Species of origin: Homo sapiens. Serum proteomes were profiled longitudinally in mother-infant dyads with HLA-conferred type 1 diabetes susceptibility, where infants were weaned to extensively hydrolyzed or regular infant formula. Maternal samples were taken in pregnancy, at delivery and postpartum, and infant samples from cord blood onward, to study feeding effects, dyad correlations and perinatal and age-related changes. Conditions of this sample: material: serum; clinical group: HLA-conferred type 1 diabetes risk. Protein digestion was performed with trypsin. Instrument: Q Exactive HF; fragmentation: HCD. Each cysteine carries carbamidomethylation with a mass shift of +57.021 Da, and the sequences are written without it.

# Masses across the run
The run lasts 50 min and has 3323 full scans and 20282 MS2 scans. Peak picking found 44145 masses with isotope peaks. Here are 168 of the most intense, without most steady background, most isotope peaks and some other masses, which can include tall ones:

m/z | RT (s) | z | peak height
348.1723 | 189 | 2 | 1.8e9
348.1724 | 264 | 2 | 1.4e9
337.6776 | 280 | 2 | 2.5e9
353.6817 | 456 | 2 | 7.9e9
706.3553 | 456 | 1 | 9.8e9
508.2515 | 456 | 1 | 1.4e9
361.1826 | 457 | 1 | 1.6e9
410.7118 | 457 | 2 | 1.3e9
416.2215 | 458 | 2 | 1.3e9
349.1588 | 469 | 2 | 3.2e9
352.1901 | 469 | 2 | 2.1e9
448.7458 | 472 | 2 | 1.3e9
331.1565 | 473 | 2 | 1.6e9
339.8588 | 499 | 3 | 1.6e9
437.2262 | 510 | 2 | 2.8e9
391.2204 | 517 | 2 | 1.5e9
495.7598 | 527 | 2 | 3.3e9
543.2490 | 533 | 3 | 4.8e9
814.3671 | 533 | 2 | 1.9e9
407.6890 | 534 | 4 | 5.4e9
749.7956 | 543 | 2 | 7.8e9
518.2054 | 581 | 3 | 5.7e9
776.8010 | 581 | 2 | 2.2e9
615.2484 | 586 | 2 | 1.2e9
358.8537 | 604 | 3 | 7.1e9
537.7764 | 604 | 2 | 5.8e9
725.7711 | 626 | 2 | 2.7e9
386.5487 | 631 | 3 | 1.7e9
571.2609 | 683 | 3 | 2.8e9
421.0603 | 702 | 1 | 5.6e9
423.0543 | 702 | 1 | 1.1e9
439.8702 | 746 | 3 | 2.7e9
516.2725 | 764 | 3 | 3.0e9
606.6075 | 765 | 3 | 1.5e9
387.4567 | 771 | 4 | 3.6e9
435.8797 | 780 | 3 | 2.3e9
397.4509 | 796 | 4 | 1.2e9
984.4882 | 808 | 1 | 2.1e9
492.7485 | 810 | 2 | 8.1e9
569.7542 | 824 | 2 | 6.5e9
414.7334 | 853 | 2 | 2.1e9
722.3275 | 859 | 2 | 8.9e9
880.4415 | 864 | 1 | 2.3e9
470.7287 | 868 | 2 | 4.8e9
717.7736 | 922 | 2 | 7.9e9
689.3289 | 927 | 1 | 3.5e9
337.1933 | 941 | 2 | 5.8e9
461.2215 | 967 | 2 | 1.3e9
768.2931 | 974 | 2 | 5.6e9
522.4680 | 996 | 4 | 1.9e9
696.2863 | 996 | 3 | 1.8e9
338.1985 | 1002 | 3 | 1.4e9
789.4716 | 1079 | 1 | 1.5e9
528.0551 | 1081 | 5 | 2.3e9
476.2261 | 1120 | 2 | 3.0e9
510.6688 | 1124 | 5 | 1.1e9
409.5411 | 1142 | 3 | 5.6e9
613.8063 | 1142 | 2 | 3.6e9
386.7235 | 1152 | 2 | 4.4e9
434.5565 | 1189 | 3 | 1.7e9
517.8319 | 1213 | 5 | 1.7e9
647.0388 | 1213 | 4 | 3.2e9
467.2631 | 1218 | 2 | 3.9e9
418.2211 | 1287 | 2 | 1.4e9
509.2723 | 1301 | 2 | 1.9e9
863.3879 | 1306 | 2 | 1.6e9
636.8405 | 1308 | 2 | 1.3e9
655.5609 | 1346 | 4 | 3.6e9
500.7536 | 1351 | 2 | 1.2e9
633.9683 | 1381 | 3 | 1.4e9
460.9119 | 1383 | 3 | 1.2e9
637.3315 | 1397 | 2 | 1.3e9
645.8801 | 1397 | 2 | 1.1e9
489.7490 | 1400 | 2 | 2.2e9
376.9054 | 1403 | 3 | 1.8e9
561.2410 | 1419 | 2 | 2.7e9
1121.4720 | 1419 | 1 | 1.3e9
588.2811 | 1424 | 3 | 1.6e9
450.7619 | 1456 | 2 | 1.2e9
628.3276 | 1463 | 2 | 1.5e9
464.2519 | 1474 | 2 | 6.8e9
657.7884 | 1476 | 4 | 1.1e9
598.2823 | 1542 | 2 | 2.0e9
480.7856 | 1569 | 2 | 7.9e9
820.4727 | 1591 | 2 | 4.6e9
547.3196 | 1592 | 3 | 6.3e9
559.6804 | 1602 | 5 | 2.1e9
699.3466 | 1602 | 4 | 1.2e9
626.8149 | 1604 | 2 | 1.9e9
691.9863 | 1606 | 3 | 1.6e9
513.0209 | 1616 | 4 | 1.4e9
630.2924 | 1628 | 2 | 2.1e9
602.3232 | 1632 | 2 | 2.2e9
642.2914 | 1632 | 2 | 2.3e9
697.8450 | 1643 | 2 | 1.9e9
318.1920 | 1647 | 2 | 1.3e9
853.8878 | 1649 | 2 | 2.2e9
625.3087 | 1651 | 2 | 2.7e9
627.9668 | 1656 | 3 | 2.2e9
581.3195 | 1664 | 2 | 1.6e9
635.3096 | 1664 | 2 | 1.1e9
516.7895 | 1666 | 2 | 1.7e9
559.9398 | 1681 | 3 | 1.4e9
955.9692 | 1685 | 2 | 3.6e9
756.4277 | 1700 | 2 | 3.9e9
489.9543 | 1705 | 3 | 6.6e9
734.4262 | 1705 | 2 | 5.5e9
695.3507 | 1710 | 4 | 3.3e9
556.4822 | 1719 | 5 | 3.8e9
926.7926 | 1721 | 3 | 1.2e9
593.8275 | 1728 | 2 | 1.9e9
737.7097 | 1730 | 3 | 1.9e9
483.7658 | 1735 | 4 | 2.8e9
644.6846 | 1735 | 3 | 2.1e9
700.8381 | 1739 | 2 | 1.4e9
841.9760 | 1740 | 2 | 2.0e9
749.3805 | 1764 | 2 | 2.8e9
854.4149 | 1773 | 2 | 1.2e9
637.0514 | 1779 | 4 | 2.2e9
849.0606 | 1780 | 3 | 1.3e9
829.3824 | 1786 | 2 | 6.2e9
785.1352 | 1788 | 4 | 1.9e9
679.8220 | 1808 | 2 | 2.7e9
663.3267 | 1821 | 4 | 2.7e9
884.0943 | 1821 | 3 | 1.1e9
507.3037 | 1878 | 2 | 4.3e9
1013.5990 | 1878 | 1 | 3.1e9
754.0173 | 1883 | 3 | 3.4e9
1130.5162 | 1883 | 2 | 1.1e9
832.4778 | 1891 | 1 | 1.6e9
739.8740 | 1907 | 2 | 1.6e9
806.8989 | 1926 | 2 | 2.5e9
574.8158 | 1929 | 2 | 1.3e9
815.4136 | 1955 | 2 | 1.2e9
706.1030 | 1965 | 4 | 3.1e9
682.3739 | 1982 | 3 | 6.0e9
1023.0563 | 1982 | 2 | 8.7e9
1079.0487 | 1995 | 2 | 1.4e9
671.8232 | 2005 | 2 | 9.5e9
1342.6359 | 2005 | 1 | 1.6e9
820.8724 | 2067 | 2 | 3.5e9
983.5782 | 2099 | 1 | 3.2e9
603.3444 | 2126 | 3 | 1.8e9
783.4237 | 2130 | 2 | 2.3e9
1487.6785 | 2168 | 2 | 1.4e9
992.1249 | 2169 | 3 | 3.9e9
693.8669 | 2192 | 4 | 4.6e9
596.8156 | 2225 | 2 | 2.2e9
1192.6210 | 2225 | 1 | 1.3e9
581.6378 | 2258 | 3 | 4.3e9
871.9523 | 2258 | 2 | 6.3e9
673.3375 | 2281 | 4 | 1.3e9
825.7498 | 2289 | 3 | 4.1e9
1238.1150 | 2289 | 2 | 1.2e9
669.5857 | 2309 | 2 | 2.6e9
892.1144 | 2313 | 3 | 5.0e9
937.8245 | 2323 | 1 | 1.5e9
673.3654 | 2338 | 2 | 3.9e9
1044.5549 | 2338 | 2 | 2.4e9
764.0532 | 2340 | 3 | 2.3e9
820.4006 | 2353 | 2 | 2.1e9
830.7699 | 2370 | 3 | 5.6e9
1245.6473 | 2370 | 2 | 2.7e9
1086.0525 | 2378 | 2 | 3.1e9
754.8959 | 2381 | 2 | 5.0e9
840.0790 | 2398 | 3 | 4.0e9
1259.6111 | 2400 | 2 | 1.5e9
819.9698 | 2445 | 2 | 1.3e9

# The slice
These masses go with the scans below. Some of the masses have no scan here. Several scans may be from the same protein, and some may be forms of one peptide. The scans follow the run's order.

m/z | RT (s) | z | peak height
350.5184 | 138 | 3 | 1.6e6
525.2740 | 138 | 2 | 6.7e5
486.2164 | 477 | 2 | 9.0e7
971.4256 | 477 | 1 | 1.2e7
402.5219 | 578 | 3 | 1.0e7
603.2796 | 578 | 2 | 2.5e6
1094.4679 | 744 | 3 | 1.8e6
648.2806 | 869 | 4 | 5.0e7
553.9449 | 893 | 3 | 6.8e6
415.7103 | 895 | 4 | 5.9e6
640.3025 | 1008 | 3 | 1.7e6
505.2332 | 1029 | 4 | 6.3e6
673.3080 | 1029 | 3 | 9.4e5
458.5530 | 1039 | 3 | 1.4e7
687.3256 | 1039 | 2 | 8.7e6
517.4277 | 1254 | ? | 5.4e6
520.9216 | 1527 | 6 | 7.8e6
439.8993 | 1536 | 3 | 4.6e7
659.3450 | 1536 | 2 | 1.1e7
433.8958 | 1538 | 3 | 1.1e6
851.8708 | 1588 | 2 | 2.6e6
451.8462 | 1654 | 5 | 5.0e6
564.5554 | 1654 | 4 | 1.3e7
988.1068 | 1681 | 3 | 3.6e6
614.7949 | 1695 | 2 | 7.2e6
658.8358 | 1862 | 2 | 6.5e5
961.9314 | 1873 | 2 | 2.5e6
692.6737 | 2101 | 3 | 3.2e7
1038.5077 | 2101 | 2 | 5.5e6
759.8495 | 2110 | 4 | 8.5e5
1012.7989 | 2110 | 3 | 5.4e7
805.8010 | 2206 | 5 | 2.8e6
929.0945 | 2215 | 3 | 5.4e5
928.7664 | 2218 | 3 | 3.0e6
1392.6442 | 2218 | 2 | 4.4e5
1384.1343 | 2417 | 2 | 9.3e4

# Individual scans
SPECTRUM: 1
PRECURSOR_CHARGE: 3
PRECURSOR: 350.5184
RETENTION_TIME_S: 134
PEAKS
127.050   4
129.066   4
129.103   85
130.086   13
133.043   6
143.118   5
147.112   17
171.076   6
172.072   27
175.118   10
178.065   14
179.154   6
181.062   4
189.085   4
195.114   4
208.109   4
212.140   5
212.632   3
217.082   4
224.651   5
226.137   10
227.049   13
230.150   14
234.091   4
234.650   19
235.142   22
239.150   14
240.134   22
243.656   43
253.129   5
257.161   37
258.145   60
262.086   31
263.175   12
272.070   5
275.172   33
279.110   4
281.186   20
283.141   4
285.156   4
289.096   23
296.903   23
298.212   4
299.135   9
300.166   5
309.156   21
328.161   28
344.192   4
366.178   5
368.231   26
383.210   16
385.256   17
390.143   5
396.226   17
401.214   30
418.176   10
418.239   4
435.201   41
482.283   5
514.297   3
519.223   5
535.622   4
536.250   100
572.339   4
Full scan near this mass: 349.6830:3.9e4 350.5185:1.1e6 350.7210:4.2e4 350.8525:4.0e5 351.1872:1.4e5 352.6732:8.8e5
Explained peaks:
  147.112 y1
  275.172 y2
  435.201 y3
  536.250 y4
  230.150 b2
  344.192 b3
  401.214 b4
  514.297 b5
  129.103 y1-H2O
  130.086 y1-NH3
  257.161 y2-H2O
  258.145 y2-NH3
  418.176 y3-NH3
  519.223 y4-NH3
  212.140 b2-H2O
  285.156 int(NGI)
  300.166 int(KNG)
  390.143 int(TCQ)
  133.043 immonium C(cam)
First choice: TKNGITCQK
Assignment confidence: 99%
Also possible: n/a
Protein: Plasminogen (PLG, P00747)

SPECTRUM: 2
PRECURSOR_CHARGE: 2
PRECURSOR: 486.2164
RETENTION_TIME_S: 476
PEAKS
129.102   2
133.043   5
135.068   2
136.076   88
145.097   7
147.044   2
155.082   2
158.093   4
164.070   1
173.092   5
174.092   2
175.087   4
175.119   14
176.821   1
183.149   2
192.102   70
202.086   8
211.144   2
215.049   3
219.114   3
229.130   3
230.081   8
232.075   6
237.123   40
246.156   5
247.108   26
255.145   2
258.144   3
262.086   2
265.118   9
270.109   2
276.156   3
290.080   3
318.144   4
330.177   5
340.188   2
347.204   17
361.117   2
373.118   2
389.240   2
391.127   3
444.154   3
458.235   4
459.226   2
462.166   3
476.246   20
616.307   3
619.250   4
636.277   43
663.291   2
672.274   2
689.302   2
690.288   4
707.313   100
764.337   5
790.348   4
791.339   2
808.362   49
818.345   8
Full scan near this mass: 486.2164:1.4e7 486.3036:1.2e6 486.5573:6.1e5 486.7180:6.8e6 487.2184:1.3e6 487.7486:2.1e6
Explained peaks:
  175.119 y1
  246.156 y2
  347.204 y3
  476.246 y4
  636.277 y5
  707.313 y6
  808.362 y7
  265.118 b2
  158.093 y1-NH3
  229.130 y2-NH3
  330.177 y3-NH3
  458.235 y4-H2O
  619.250 y5-NH3
  689.302 y6-H2O
  690.288 y6-NH3
  790.348 y7-H2O
  791.339 y7-NH3
  247.108 b2-H2O
  318.144 b3-H2O
  237.123 a2
  145.097 int(TA-CO)
  155.082 int(TA-H2O)
  173.092 int(TA)
  232.075 int(AC)
  262.086 int(CE-CO)
  290.080 int(CE)
  361.117 int(ACE)
  373.118 int(CET-H2O)
  391.127 int(CET)
  462.166 int(TACE)
  133.043 immonium C(cam)
  136.076 immonium Y
First choice: YTACETAR
Assignment confidence: 99%
Also possible: n/a
Protein: Prothrombin (F2, P00734)

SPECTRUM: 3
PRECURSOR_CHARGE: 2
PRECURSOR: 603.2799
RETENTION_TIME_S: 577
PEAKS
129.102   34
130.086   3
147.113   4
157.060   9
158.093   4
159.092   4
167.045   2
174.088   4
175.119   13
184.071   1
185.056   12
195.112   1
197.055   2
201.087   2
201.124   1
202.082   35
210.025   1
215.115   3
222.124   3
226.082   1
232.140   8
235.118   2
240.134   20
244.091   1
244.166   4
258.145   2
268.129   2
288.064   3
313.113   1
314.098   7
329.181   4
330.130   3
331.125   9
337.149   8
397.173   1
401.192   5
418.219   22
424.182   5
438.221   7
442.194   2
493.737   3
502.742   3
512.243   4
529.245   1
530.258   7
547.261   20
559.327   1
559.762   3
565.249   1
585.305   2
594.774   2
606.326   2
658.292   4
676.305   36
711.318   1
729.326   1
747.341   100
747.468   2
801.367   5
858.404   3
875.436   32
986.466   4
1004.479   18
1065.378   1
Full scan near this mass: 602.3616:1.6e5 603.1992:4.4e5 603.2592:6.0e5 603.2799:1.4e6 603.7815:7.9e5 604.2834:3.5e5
Explained peaks:
  175.119 y1
  232.140 y2
  418.219 y3
  547.261 y4
  676.305 y5
  747.341 y6
  875.436 y7
  438.221 y7^2
  1004.479 y8
  502.742 y8^2
  559.762 y9^2
  202.082 b2
  331.125 b3
  530.258 b5
  158.093 y1-NH3
  215.115 y2-NH3
  401.192 y3-NH3
  529.245 y4-H2O
  658.292 y5-H2O
  729.326 y6-H2O
  858.404 y7-NH3
  986.466 y8-H2O
  493.737 y8-H2O^2
  184.071 b2-H2O
  185.056 b2-NH3
  313.113 b3-H2O
  314.098 b3-NH3
  442.194 b4-NH3
  512.243 b5-H2O
  174.088 a2
  201.087 int(AE)
  226.082 int(NE-H2O)
  240.134 int(EK-H2O)
  244.091 int(NE)
  258.145 int(EK)
  329.181 int(EKA)
  330.130 int(AEE)
  159.092 immonium W
First choice: SNEKAEEWGR
Assignment confidence: 99%
Also possible: n/a
Protein: Serum amyloid A-4 protein (SAA4, P35542)

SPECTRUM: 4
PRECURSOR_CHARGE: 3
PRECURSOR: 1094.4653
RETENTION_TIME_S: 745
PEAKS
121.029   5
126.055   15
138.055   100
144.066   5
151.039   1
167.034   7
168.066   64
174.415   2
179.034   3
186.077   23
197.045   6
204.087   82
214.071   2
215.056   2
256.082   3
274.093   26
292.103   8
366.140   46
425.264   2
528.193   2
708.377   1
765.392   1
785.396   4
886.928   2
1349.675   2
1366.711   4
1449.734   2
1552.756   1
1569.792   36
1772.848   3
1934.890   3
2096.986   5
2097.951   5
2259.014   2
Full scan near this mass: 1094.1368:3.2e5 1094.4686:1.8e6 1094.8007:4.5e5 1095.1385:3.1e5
Explained peaks:
  425.264 y3
  708.377 y6
  765.392 y7
  138.055 HexNAc fragment oxonium
  144.066 HexNAc fragment oxonium
  168.066 HexNAc-2H2O oxonium
  186.077 HexNAc-H2O oxonium
  204.087 HexNAc oxonium
  274.093 NeuAc-H2O oxonium
  292.103 NeuAc oxonium
  366.140 HexHexNAc oxonium
  528.193 Hex2HexNAc oxonium
  785.396 Y1^2
  886.928 Y2^2
  1366.711 Y0
  1569.792 Y1
  1772.848 Y2
  1934.890 Y3
  2096.986 Y4
  2259.014 Y5
First choice: VVN[Glycan:HexNAc4Hex5NeuAc1]STTGPGEHLR selected as M+1
Assignment confidence: 90%
Also possible: n/a
Protein: Thrombospondin-1 (THBS1, P07996)

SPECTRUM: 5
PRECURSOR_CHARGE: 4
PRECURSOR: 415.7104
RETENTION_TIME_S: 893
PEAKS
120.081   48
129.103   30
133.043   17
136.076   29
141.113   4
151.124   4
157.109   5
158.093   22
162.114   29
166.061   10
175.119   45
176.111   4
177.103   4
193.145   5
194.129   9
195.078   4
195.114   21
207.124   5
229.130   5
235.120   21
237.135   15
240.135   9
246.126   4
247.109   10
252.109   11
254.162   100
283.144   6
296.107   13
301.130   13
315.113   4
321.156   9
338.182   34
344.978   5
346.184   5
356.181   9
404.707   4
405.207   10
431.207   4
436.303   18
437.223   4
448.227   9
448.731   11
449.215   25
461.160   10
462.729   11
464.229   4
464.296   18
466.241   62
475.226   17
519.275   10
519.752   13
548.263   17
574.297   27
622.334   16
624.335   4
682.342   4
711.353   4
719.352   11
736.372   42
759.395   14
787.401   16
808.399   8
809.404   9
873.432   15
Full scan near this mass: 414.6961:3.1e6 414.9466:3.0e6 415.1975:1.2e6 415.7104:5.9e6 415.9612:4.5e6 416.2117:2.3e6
Explained peaks:
  175.119 y1
  338.182 y2
  466.241 y3
  622.334 y5
  736.372 y6
  873.432 y7
  437.223 y7^2
  254.162 b2
  176.111 b3^2
  464.296 b4
  624.335 b5
  787.401 b6
  462.729 b7^2
  519.752 b8^2
  548.263 b9^2
  157.109 y1-H2O
  158.093 y1-NH3
  321.156 y2-NH3
  448.227 y3-H2O
  449.215 y3-NH3
  719.352 y6-NH3
  237.135 b2-NH3
  436.303 a4
  759.395 a6
  195.114 int(PP)
  252.109 int(HN)
  301.130 int(YH)
  461.160 int(CYH)
  133.043 immonium C(cam)
  136.076 immonium Y
First choice: RPPLCYHNGVQYR
Assignment confidence: 99%
Also possible: n/a
Protein: Thrombospondin-1 (THBS1, P07996)

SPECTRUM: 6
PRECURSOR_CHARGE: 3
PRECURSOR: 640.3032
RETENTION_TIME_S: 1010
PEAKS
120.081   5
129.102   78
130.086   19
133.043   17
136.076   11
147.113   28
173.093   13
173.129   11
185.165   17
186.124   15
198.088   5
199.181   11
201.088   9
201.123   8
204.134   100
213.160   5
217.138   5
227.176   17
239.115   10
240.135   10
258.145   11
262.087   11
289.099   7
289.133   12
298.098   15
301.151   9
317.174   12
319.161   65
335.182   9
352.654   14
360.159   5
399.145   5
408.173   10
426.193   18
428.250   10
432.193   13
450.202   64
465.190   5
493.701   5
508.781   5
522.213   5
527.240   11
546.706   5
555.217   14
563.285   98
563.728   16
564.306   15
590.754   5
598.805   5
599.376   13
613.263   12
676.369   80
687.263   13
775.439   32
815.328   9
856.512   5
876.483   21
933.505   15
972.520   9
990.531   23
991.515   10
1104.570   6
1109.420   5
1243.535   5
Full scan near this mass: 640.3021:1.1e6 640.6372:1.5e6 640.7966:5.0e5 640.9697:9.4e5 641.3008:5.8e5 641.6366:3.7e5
Explained peaks:
  147.113 y1
  204.134 y2
  319.161 y3
  450.202 y4
  563.285 y5
  676.369 y6
  775.439 y7
  876.483 y8
  933.505 y9
  990.531 y10
  1104.570 y11
  289.133 b2
  426.193 b3
  527.240 b4
  687.263 b5
  815.328 b6
  408.173 b6^2
  465.190 b7^2
  493.701 b8^2
  522.213 b9^2
  1243.535 b11
  129.102 y1-H2O
  130.086 y1-NH3
  186.124 y2-H2O
  301.151 y3-H2O
  432.193 y4-H2O
  972.520 y10-H2O
  563.728 b10-H2O^2
  613.263 b11-H2O^2
  173.129 int(TV-CO)
  185.165 int(VI-CO)
  199.181 int(IL-CO)
  201.123 int(TV)
  213.160 int(VI)
  227.176 int(IL)
  239.115 int(HT)
  240.135 int(GTV-H2O)
  258.145 int(GTV)
  262.087 int(TC)
  289.099 int(CQ)
  298.098 int(CH)
  360.159 int(LMD)
  399.145 int(CHT)
  133.043 immonium C(cam)
First choice: KCHTCQNGGTVILMDGK
Assignment confidence: 99%
Also possible: n/a
Protein: Complement component C9 (C9, P02748)

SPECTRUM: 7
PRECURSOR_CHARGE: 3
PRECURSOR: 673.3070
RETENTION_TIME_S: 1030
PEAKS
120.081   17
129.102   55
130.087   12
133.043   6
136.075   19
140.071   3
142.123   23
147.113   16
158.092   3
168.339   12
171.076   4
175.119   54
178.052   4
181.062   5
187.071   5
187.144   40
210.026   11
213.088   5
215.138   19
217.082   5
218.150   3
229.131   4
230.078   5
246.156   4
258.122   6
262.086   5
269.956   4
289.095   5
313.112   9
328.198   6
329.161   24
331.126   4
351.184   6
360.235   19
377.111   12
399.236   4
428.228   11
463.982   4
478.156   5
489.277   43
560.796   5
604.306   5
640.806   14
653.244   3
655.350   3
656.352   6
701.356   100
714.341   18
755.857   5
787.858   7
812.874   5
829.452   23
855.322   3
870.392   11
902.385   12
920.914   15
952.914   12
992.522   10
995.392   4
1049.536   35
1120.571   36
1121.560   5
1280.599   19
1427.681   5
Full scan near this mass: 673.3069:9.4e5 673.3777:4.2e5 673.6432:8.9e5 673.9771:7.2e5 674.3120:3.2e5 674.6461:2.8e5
Explained peaks:
  175.119 y1
  360.235 y3
  489.277 y4
  604.306 y5
  701.356 y6
  351.184 y6^2
  829.452 y7
  992.522 y8
  1049.536 y9
  1120.571 y10
  560.796 y10^2
  1280.599 y11
  640.806 y11^2
  1427.681 y12
  714.341 y12^2
  787.858 y13^2
  902.385 y15^2
  952.914 y16^2
  215.138 b2
  158.092 y1-NH3
  755.857 y13-CH4SO^2
  870.392 y15-CH4SO^2
  920.914 y16-CH4SO^2
  187.144 a2
  187.071 int(EG)
  213.088 int(PD)
  217.082 int(TD)
  230.078 int(DN)
  262.086 int(NM[Oxidation])
  289.095 int(CAG)
  313.112 int(TDN-H2O)
  331.126 int(TDN)
  377.111 int(DNM[Oxidation])
  478.156 int(TDNM[Oxidation])
  120.081 immonium F
  133.043 immonium C(cam)
  136.075 immonium Y
First choice: ITDNM[Oxidation]FCAGYKPDEGKR
Assignment confidence: 99%
Also possible: n/a
Protein: Prothrombin (F2, P00734)

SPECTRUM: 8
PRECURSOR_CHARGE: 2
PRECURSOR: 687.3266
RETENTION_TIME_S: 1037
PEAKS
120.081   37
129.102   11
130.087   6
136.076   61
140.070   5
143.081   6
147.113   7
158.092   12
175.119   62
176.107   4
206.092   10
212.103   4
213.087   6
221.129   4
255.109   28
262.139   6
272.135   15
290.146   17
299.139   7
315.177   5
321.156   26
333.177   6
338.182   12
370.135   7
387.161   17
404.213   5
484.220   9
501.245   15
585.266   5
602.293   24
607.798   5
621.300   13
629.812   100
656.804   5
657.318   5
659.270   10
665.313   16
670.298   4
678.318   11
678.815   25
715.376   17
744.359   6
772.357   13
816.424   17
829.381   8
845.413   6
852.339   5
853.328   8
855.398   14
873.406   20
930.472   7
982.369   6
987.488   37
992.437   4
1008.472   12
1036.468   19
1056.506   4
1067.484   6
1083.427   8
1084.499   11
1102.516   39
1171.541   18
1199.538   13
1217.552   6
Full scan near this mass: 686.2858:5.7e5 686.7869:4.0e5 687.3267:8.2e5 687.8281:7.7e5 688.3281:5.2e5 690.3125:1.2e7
Explained peaks:
  175.119 y1
  338.182 y2
  501.245 y3
  602.293 y4
  715.376 y5
  816.424 y6
  930.472 y7
  987.488 y8
  1102.516 y9
  629.812 y10^2
  272.135 b2
  387.161 b3
  659.270 b6
  772.357 b7
  873.406 b8
  1036.468 b9
  1199.538 b10
  158.092 y1-NH3
  321.156 y2-NH3
  484.220 y3-NH3
  585.266 y4-NH3
  1084.499 y9-H2O
  621.300 y10-NH3^2
  255.109 b2-NH3
  370.135 b3-NH3
  855.398 b8-H2O
  744.359 a7
  845.413 a8
  1008.472 a9
  1171.541 a10
  678.318 precursor-H2O^2
  678.815 precursor-NH3^2
  136.076 immonium Y
First choice: DRDGNTLTYYR
Assignment confidence: 99%
Also possible: n/a
Protein: Complement component C9 (C9, P02748)

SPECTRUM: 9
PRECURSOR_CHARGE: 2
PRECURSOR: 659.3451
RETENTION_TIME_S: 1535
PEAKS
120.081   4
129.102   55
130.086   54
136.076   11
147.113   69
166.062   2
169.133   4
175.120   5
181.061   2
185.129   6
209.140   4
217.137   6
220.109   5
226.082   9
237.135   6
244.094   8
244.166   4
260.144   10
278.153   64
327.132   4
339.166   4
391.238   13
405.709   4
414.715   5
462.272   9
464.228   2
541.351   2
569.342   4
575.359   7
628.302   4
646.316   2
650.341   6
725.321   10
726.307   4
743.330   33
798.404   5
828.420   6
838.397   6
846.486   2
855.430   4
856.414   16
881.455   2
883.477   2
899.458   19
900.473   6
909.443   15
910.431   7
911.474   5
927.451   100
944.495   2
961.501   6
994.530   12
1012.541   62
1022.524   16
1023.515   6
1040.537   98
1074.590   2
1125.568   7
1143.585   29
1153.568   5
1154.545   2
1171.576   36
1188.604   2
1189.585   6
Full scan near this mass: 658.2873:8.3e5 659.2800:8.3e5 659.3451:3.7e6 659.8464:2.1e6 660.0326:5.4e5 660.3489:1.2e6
Explained peaks:
  147.113 y1
  278.153 y2
  391.238 y3
  462.272 y4
  575.359 y5
  846.486 y7
  961.501 y8
  1074.590 y9
  244.094 b2
  628.302 b5
  743.330 b6
  856.414 b7
  927.451 b8
  464.228 b8^2
  1040.537 b9
  1171.576 b10
  129.102 y1-H2O
  130.086 y1-NH3
  260.144 y2-H2O
  944.495 y8-NH3
  226.082 b2-H2O
  339.166 b3-H2O
  725.321 b6-H2O
  726.307 b6-NH3
  838.397 b7-H2O
  909.443 b8-H2O
  910.431 b8-NH3
  1022.524 b9-H2O
  1023.515 b9-NH3
  1153.568 b10-H2O
  1154.545 b10-NH3
  828.420 a7
  899.458 a8
  1012.541 a9
  1143.585 a10
  650.341 precursor-H2O^2
  185.129 int(IA)
First choice: ENLDRDIALMK
Assignment confidence: 99%
Also possible: n/a
Protein: Prothrombin (F2, P00734)

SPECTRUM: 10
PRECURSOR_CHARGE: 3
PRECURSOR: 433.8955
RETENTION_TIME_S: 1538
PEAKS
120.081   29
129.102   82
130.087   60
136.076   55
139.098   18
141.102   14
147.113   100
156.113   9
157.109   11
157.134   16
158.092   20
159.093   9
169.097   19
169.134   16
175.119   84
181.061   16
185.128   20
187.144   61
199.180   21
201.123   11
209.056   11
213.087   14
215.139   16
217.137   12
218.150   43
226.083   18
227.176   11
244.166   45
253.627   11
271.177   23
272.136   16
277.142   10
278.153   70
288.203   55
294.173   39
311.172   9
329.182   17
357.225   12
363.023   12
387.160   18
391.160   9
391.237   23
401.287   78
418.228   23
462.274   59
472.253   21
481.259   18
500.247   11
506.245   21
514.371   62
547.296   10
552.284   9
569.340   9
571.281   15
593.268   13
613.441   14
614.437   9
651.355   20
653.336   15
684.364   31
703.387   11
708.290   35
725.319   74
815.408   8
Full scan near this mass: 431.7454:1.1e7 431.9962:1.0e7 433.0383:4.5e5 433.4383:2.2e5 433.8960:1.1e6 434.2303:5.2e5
Compared with scan 9, the neutral mass is about 18.01 Da lighter. Shared peaks include that scan's y1, y2, y3 and y4. Moved by the same mass: scan 9's b2 to 226.083, b6 to 725.319.
Explained peaks:
  147.113 y1
  278.153 y2
  391.237 y3
  462.274 y4
  481.259 y8^2
  226.083 b2
  725.319 b6
  129.102 y1-H2O
  130.087 y1-NH3
  472.253 y8-H2O^2
  209.056 b2-NH3
  593.268 b5-NH3
  708.290 b6-NH3
  311.172 a3
  387.160 int(DRD)
  500.247 int(LDRD)
First choice: [Glu->pyro-Glu]-ENLDRDIALMK
Assignment confidence: 70%
Also possible: n/a
Protein: Prothrombin (F2, P00734), if the peptide is right

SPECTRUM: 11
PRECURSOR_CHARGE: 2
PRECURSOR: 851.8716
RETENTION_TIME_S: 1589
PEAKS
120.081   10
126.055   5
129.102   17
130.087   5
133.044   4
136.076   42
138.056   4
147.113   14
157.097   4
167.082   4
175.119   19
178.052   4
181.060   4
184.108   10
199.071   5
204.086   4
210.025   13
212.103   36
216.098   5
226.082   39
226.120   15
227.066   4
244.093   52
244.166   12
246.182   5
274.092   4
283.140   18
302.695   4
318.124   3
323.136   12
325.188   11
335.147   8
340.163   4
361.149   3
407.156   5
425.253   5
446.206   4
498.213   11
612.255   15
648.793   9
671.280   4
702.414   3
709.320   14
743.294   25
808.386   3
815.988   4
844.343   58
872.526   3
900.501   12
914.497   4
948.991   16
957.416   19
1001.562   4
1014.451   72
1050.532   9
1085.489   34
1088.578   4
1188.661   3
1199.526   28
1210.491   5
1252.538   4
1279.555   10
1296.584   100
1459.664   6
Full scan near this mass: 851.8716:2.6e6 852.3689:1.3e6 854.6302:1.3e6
Explained peaks:
  175.119 y1
  335.147 y2
  498.213 y3
  612.255 y4
  743.294 y5
  844.343 y6
  1014.451 y8
  1085.489 y9
  1199.526 y10
  1296.584 y11
  648.793 y11^2
  244.093 b2
  407.156 b3
  318.124 y2-NH3
  1279.555 y11-NH3
  226.082 b2-H2O
  227.066 b2-NH3
  671.280 b6-H2O
  216.098 a2
  184.108 int(PN-CO)
  212.103 int(PN)
  283.140 int(PNA)
  340.163 int(PNAG)
  446.206 int(YPNA)
  133.044 immonium C(cam)
  136.076 immonium Y
First choice: ENYPNAGLTMNYCR
Assignment confidence: 99%
Also possible: n/a
Protein: Plasminogen (PLG, P00747)

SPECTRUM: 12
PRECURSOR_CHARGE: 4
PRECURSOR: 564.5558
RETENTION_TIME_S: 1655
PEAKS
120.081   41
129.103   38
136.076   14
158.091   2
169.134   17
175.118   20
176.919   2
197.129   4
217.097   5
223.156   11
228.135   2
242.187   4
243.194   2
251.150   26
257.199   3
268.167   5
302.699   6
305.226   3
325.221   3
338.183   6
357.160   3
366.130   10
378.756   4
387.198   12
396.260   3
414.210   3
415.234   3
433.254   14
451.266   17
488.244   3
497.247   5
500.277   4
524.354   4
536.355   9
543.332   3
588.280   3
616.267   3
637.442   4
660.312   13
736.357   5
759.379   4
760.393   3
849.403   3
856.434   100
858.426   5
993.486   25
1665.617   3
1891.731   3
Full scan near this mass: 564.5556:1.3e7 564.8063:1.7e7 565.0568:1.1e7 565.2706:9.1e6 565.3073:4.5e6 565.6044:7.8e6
Explained peaks:
  175.118 y1
  387.198 y3
  500.277 y4
  660.312 y5
  759.379 y6
  856.434 y7
  993.486 y8
  497.247 y8^2
  736.357 y12^2
  242.187 b2
  637.442 b6
  158.091 y1-NH3
  488.244 y8-H2O^2
  169.134 int(PV-CO)
  197.129 int(PV)
  223.156 int(IH-CO)
  251.150 int(IH)
  268.167 int(PVA)
  325.221 int(KPV)
  357.160 int(PVC)
  366.130 int(SDY)
  396.260 int(KPVA)
  414.210 int(YIH)
  415.234 int(PVAF)
  120.081 immonium F
  136.076 immonium Y
First choice: LKKPVAFSDYIHPVCLPDR
Assignment confidence: 99%
Also possible: n/a
Protein: Prothrombin (F2, P00734)

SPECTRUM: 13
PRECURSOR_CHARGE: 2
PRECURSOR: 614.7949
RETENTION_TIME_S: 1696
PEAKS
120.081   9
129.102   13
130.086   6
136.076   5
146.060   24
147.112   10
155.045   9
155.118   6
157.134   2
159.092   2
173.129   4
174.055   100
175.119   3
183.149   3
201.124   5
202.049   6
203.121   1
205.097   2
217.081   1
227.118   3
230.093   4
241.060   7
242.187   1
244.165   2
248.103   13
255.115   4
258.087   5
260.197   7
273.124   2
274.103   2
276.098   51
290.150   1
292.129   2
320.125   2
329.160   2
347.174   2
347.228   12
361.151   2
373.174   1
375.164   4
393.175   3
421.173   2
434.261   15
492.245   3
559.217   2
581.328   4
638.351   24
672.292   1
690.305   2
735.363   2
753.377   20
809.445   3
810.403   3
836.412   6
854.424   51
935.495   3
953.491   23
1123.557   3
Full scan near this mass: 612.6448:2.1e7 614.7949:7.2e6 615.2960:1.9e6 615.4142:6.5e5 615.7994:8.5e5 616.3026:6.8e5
Explained peaks:
  147.112 y1
  260.197 y2
  347.228 y3
  434.261 y4
  581.328 y5
  638.351 y6
  753.377 y7
  854.424 y8
  953.491 y9
  276.098 b2
  375.164 b3
  129.102 y1-H2O
  130.086 y1-NH3
  242.187 y2-H2O
  735.363 y7-H2O
  836.412 y8-H2O
  258.087 b2-H2O
  248.103 a2
  347.174 a3
  173.129 int(VT-CO)
  201.124 int(VT)
  205.097 int(GF)
  217.081 int(TD)
  274.103 int(TDG)
  292.129 int(GFS)
  320.125 int(DGF)
  373.174 int(VTDG)
  421.173 int(TDGF)
  120.081 immonium F
  159.092 immonium W
First choice: GW[Dioxidation]VTDGFSSLK
Assignment confidence: 90%
Also possible: n/a
Protein: Apolipoprotein C-III (APOC3, P02656)

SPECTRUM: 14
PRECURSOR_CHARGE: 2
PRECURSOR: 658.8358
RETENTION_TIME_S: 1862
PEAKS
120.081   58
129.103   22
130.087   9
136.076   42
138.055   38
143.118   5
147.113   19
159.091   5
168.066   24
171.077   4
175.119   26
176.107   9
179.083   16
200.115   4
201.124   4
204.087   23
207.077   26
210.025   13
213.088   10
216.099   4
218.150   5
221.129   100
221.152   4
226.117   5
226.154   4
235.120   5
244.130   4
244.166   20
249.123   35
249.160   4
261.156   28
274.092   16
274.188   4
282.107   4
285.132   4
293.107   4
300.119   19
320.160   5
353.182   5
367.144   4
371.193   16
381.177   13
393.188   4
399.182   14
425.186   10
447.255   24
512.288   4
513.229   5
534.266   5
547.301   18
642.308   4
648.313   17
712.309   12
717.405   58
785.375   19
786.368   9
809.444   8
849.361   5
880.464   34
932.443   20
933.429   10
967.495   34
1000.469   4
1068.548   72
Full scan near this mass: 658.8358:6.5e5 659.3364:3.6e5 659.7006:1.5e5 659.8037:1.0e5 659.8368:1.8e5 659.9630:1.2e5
Explained peaks:
  175.119 y1
  274.188 y2
  547.301 y4
  717.405 y6
  880.464 y7
  967.495 y8
  1068.548 y9
  249.123 b2
  221.129 a2
  201.124 int(IS)
  120.081 immonium F
  136.076 immonium Y
  159.091 immonium W
First choice: TFTSYGISWVR
Assignment confidence: 99%
Also possible: n/a
Protein: Immunoglobulin heavy variable 1-18 (IGHV1-18, A0A0C4DH31)

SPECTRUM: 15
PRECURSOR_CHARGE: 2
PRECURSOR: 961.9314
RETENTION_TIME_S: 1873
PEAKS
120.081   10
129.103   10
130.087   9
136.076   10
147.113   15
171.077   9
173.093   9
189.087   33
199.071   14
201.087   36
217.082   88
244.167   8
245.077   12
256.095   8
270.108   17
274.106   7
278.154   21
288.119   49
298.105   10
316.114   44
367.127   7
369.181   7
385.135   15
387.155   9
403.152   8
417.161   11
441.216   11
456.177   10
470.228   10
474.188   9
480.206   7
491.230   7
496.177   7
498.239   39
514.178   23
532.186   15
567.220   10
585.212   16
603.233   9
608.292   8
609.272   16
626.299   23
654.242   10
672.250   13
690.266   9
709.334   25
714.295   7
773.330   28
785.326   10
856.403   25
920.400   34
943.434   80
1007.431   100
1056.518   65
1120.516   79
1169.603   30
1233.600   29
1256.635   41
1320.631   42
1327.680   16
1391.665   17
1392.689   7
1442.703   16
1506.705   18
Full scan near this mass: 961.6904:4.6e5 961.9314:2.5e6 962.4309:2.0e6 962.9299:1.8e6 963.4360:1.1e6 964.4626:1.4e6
Explained peaks:
  147.113 y1
  278.154 y2
  441.216 y3
  498.239 y4
  626.299 y5
  773.330 y6
  920.400 y7
  1007.431 y8
  1120.516 y9
  1233.600 y10
  1320.631 y11
  1391.665 y12
  1506.705 y13
  217.082 b2
  288.119 b3
  417.161 b4
  532.186 b5
  129.103 y1-H2O
  130.087 y1-NH3
  609.272 y5-NH3
  709.334 y6-CH4SO
  856.403 y7-CH4SO
  943.434 y8-CH4SO
  1056.518 y9-CH4SO
  1169.603 y10-CH4SO
  608.292 y10-H2O^2
  1256.635 y11-CH4SO
  1327.680 y12-CH4SO
  1442.703 y13-CH4SO
  199.071 b2-H2O
  270.108 b3-H2O
  514.178 b5-H2O
  585.212 b6-H2O
  672.250 b7-H2O
  785.326 b8-H2O
  189.087 a2
  173.093 int(EA-CO)
  201.087 int(EA)
  245.077 int(ED)
  256.095 int(DAS-H2O)
  274.106 int(DAS)
  298.105 int(AED-H2O)
  316.114 int(AED)
  120.081 immonium F
  136.076 immonium Y
First choice: SEAEDASLLSFM[Oxidation]QGYMK
Assignment confidence: 99%
Also possible: n/a
Protein: Apolipoprotein C-III (APOC3, P02656)

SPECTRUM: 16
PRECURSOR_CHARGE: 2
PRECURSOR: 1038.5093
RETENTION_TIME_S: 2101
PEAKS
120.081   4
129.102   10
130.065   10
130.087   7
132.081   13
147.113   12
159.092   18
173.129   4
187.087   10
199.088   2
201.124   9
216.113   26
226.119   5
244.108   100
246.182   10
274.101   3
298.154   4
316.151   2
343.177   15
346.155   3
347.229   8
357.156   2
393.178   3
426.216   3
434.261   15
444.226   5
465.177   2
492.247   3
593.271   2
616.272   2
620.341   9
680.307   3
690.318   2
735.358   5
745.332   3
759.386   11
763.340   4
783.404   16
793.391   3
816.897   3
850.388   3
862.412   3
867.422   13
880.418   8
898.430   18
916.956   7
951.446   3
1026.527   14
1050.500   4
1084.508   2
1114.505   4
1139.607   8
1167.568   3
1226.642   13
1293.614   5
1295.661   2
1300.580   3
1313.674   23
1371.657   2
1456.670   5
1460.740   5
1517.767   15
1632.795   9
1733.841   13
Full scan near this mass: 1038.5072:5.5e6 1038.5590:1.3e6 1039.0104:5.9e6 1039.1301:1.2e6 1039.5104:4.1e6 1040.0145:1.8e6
Explained peaks:
  147.113 y1
  246.182 y2
  347.229 y3
  434.261 y4
  620.341 y5
  783.404 y6
  898.430 y7
  1026.527 y8
  1139.607 y9
  1226.642 y10
  1313.674 y11
  1460.740 y12
  1517.767 y13
  759.386 y13^2
  1632.795 y14
  816.897 y14^2
  1733.841 y15
  867.422 y15^2
  916.956 y16^2
  244.108 b2
  343.177 b3
  444.226 b4
  616.272 b6
  763.340 b7
  1293.614 b12
  1456.670 b13
  129.102 y1-H2O
  130.087 y1-NH3
  880.418 y7-H2O
  1295.661 y11-H2O
  426.216 b4-H2O
  745.332 b7-H2O
  216.113 a2
  173.129 int(VT-CO)
  201.124 int(VT)
  274.101 int(TDG)
  316.151 int(VTD)
  465.177 int(DYW)
  593.271 int(KDYW)
  120.081 immonium F
  159.092 immonium W
First choice: GWVTDGFSSLKDYWSTVK
Assignment confidence: 99%
Also possible: n/a
Protein: Apolipoprotein C-III (APOC3, P02656)

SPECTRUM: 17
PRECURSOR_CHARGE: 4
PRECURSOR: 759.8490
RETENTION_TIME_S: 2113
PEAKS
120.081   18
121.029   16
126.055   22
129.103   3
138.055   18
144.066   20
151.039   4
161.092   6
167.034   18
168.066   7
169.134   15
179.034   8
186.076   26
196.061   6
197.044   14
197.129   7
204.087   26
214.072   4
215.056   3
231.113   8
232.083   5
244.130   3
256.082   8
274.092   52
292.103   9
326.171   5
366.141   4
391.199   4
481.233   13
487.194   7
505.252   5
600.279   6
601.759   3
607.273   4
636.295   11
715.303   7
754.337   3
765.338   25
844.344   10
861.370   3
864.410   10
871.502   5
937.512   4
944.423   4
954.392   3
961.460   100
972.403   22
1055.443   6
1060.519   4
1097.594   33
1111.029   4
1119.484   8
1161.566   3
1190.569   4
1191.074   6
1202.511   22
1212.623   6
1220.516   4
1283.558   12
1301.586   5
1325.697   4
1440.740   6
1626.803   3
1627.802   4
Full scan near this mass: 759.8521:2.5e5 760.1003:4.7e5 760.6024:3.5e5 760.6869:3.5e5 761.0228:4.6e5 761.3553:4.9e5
Explained peaks:
  161.092 y2
  871.502 y9
  1097.594 y11
  1212.623 y12
  1325.697 y13
  1440.740 y14
  1626.803 y15
  244.130 b2
  391.199 b3
  607.273 b5
  754.337 b6
  1055.443 b8
  1283.558 b10
  1060.519 y19-NH3^2
  138.055 HexNAc fragment oxonium
  144.066 HexNAc fragment oxonium
  168.066 HexNAc-2H2O oxonium
  186.076 HexNAc-H2O oxonium
  204.087 HexNAc oxonium
  274.092 NeuAc-H2O oxonium
  292.103 NeuAc oxonium
  366.141 HexHexNAc oxonium
  1190.569 Y0^2
  326.171 int(LDP)
  120.081 immonium F
  1191.074 Y0^2 13C
  1627.802 y15 13C
First choice: DKFSEFWDLDPEVRPTSAVAA + O-linked sugar of composition HexNAc1Hex1NeuAc1 (+656.228 Da) (site open)
Assignment confidence: 90%
Also possible: n/a
Protein: Apolipoprotein C-III (APOC3, P02656)

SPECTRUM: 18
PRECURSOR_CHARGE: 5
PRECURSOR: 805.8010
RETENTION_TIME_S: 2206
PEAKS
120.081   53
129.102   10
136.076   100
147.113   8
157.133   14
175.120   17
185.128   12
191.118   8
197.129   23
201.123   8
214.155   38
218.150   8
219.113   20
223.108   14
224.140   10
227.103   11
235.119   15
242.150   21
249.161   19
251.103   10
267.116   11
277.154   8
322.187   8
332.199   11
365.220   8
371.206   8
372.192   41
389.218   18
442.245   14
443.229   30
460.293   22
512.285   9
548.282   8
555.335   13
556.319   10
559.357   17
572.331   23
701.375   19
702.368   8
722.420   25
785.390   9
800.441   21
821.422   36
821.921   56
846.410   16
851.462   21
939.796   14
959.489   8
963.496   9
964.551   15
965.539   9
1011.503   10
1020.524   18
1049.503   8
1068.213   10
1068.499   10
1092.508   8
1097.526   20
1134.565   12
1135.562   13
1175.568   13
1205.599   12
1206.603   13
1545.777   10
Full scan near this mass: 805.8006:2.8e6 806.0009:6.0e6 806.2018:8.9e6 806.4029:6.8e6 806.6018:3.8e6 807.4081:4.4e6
Explained peaks:
  175.120 y1
  322.187 y2
  572.331 y4
  701.375 y5
  800.441 y6
  963.496 y7
  1020.524 y8
  1135.562 y9
  1206.603 y10
  1545.777 y13
  821.921 y14^2
  548.282 y14^3
  939.796 y24^3
  242.150 b2
  389.218 b3
  1134.565 y19-H2O^2
  224.140 b2-H2O
  371.206 b3-H2O
  372.192 b3-NH3
  442.245 b4-H2O
  443.229 b4-NH3
  555.335 b5-H2O
  556.319 b5-NH3
  1092.508 b10-NH3
  214.155 a2
  157.133 int(AL-CO)
  185.128 int(AL)
  191.118 int(FA-CO)
  201.123 int(VT)
  219.113 int(FA)
  223.108 int(YS-CO)
  227.103 int(PE)
  249.161 int(LY-CO)
  251.103 int(YS)
  277.154 int(LY)
  332.199 int(LFA)
  120.081 immonium F
  136.076 immonium Y
First choice: QLFALYSGNDVTDISDDRFPKPPEIAN[Deamidated]GYVEHLFR
Assignment confidence: 75%
Also possible: n/a
Protein: Haptoglobin-related protein (HPR, P00739), if the peptide is right

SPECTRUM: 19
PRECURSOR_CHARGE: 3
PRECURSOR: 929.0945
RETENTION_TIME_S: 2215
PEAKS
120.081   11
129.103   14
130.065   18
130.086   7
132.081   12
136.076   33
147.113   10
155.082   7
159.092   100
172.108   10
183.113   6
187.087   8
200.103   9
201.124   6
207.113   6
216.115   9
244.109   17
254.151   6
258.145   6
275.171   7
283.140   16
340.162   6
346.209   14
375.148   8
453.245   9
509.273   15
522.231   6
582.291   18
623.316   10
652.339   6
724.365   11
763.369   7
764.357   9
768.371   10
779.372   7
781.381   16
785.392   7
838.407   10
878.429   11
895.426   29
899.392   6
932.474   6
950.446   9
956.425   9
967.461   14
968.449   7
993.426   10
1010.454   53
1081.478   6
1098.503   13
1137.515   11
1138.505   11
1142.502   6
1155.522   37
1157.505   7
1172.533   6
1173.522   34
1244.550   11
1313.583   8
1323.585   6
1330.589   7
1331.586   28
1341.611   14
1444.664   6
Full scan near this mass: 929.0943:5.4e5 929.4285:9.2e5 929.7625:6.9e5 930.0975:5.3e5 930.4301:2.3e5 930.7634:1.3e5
Explained peaks:
  147.113 y1
  275.171 y2
  346.209 y3
  509.273 y4
  623.316 y5
  724.365 y6
  838.407 y7
  895.426 y8
  1010.454 y9
  1173.522 y10
  1244.550 y11
  1331.586 y12
  1444.664 y13
  200.103 b2
  652.339 b7
  781.381 b8
  967.461 b9
  1098.503 b10
  1155.522 b11
  1341.611 b12
  129.103 y1-H2O
  130.086 y1-NH3
  258.145 y2-NH3
  993.426 y9-NH3
  1313.583 y12-H2O
  522.231 b6-NH3
  763.369 b8-H2O
  764.357 b8-NH3
  950.446 b9-NH3
  1081.478 b10-NH3
  1137.515 b11-H2O
  1138.505 b11-NH3
  1323.585 b12-H2O
  172.108 a2
  155.082 int(PG)
  183.113 int(IS-H2O)
  201.124 int(IS)
  216.115 int(GW-CO)
  244.109 int(GW)
  283.140 int(PGQ)
  340.162 int(PGQG)
  375.148 int(WMG)
  453.245 int(PGQGL)
  582.291 int(PGQGLE)
  136.076 immonium Y
  159.092 immonium W
First choice: QAPGQGLEWMGWISAYN[Deamidated]GNTNYAQK
Assignment confidence: 99%
Also possible: n/a
Protein: Immunoglobulin heavy variable 1-18 (IGHV1-18, A0A0C4DH31)

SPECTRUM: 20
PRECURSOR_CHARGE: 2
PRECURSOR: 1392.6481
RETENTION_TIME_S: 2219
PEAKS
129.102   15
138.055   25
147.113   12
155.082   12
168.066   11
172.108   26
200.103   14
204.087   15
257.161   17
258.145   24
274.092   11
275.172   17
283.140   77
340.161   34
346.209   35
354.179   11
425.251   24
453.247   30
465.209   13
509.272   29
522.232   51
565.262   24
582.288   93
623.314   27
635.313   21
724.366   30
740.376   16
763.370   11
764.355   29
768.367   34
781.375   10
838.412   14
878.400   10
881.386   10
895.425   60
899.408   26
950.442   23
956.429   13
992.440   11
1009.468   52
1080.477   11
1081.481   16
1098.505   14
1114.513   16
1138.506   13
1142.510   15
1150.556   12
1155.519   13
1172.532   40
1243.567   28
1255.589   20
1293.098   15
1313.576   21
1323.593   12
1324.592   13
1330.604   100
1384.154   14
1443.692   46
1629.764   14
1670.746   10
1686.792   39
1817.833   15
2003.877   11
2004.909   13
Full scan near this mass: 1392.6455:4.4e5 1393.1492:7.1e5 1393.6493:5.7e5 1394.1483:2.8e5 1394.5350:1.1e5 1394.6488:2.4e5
Against scan 19, this peptide measures about 0.98 Da lighter. The peaks in common include that scan's y1, y2, y3, y4, y5, y6, y7 and y8. Moved by the same mass: scan 19's y9 to 1009.468, y10 to 1172.532, y11 to 1243.567, y12 to 1330.604, y13 to 1443.692.
Explained peaks:
  147.113 y1
  275.172 y2
  346.209 y3
  509.272 y4
  623.314 y5
  724.366 y6
  838.412 y7
  895.425 y8
  1009.468 y9
  1172.532 y10
  1243.567 y11
  1330.604 y12
  1443.692 y13
  1629.764 y14
  1686.792 y15
  1817.833 y16
  1293.098 y23^2
  200.103 b2
  354.179 b4
  781.375 b8
  1098.505 b10
  1155.519 b11
  129.102 y1-H2O
  257.161 y2-H2O
  258.145 y2-NH3
  878.400 y8-NH3
  992.440 y9-NH3
  1313.576 y12-NH3
  1114.513 y19-H2O^2
  465.209 b5-NH3
  522.232 b6-NH3
  635.313 b7-NH3
  763.370 b8-H2O
  764.355 b8-NH3
  950.442 b9-NH3
  1081.481 b10-NH3
  1138.506 b11-NH3
  1323.593 b12-H2O
  1324.592 b12-NH3
  172.108 a2
  155.082 int(PG)
  283.140 int(PGQ)
  340.161 int(PGQG)
  453.247 int(PGQGL)
  582.288 int(PGQGLE)
First choice: QAPGQGLEWMGWISAYNGNTNYAQK
Assignment confidence: 99%
Also possible: n/a
Protein: Immunoglobulin heavy variable 1-18 (IGHV1-18, A0A0C4DH31)

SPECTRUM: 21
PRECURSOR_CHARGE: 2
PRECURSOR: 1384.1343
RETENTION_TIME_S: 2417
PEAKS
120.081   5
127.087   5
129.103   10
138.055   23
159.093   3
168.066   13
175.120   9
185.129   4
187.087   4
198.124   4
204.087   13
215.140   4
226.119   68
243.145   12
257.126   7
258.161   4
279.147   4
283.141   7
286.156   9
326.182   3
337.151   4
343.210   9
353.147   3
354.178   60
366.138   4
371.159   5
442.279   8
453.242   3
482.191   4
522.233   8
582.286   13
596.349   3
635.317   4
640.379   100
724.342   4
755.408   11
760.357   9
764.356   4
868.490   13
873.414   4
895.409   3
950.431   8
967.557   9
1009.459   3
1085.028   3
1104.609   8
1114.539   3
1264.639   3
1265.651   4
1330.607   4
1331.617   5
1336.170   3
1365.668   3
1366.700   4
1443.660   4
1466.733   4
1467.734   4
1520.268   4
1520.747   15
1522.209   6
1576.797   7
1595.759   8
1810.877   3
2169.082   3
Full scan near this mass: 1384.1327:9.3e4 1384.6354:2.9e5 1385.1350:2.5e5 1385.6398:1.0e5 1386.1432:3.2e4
Compared with scan 20, the neutral mass is about 17.03 Da lighter. Shared peaks include that scan's y8, y9, y12 and y13. Moved by the same mass: scan 20's b4 to 337.151, b8 to 764.356.
Explained peaks:
  895.409 y8
  1009.459 y9
  1330.607 y12
  1443.660 y13
  337.151 b4
  522.233 b6
  635.317 b7
  764.356 b8
  950.431 b9
  1595.759 b15
  129.103 y1-H2O
  159.093 immonium W
  1331.617 y12 13C
First choice: [Gln->pyro-Glu]-QAPGQGLEWMGWISAYNGNTNYAQK
Assignment confidence: 90%
Also possible: n/a
Protein: Immunoglobulin heavy variable 1-18 (IGHV1-18, A0A0C4DH31)

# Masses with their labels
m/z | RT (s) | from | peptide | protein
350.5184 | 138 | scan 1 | TKNGITCQK | PLG
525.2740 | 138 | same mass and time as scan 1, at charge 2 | TKNGITCQK | PLG
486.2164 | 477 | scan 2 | YTACETAR | F2
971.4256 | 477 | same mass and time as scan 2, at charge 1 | YTACETAR | F2
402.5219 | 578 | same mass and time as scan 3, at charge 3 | SNEKAEEWGR | SAA4
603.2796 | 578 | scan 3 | SNEKAEEWGR | SAA4
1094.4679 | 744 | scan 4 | VVN[Glycan:HexNAc4Hex5NeuAc1]STTGPGEHLR selected as M+1 | THBS1
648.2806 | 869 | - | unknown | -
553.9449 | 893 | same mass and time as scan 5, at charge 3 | RPPLCYHNGVQYR | THBS1
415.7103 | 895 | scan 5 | RPPLCYHNGVQYR | THBS1
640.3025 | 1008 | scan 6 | KCHTCQNGGTVILMDGK | C9
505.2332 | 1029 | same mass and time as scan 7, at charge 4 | ITDNM[Oxidation]FCAGYKPDEGKR | F2
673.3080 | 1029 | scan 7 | ITDNM[Oxidation]FCAGYKPDEGKR | F2
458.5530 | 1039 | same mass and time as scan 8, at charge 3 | DRDGNTLTYYR | C9
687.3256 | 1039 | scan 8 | DRDGNTLTYYR | C9
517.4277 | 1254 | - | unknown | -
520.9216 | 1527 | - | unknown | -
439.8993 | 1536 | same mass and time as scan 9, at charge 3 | ENLDRDIALMK | F2
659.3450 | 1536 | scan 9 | ENLDRDIALMK | F2
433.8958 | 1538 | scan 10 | [Glu->pyro-Glu]-ENLDRDIALMK (uncertain) | F2, if the peptide is right
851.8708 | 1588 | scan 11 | ENYPNAGLTMNYCR | PLG
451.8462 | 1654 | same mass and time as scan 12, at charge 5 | LKKPVAFSDYIHPVCLPDR | F2
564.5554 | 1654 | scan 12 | LKKPVAFSDYIHPVCLPDR | F2
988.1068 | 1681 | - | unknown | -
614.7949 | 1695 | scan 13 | GW[Dioxidation]VTDGFSSLK | APOC3
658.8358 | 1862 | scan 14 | TFTSYGISWVR | IGHV1-18
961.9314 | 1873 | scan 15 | SEAEDASLLSFM[Oxidation]QGYMK | APOC3
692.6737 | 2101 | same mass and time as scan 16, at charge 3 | GWVTDGFSSLKDYWSTVK | APOC3
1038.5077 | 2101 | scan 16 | GWVTDGFSSLKDYWSTVK | APOC3
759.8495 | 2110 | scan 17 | DKFSEFWDLDPEVRPTSAVAA with O-linked sugar of composition HexNAc1Hex1NeuAc1 (+656.228 Da); the site is not settled | APOC3
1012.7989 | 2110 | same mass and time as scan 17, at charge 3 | DKFSEFWDLDPEVRPTSAVAA with O-linked sugar of composition HexNAc1Hex1NeuAc1 (+656.228 Da) (unlocalised) | APOC3
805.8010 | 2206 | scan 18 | QLFALYSGNDVTDISDDRFPKPPEIAN[Deamidated]GYVEHLFR (uncertain) | HPR, if the peptide is right
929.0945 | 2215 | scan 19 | QAPGQGLEWMGWISAYN[Deamidated]GNTNYAQK | IGHV1-18
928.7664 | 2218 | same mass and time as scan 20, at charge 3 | QAPGQGLEWMGWISAYNGNTNYAQK | IGHV1-18
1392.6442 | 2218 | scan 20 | QAPGQGLEWMGWISAYNGNTNYAQK | IGHV1-18
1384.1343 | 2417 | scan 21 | [Gln->pyro-Glu]-QAPGQGLEWMGWISAYNGNTNYAQK | IGHV1-18

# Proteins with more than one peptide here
- Scans 1 and 11: 2 peptides of Plasminogen (PLG, P00747). These scans cover residues 118-126 and 414-427 of its 810 residues.
- Scans 2, 7, 9 and 12: 4 peptides of Prothrombin (F2, P00734). These scans cover residues 87-94, 457-486 and 544-560 of its 622 residues. Scan 10 may belong here too.
- Scans 4 and 5: 2 peptides of Thrombospondin-1 (THBS1, P07996). These scans cover residues 314-326 and 1065-1077 of its 1170 residues.
- Scans 6 and 8: 2 peptides of Complement component C9 (C9, P02748). These scans cover residues 184-194 and 509-525 of its 559 residues.
- Scans 13, 15, 16 and 17: 4 peptides of Apolipoprotein C-III (APOC3, P02656). These scans cover residues 21-37 and 61-99 of its 99 residues.
- Scans 14, 19, 20 and 21: 2 peptides of Immunoglobulin heavy variable 1-18 (IGHV1-18, A0A0C4DH31). These scans cover residues 47-82 of its 117 residues.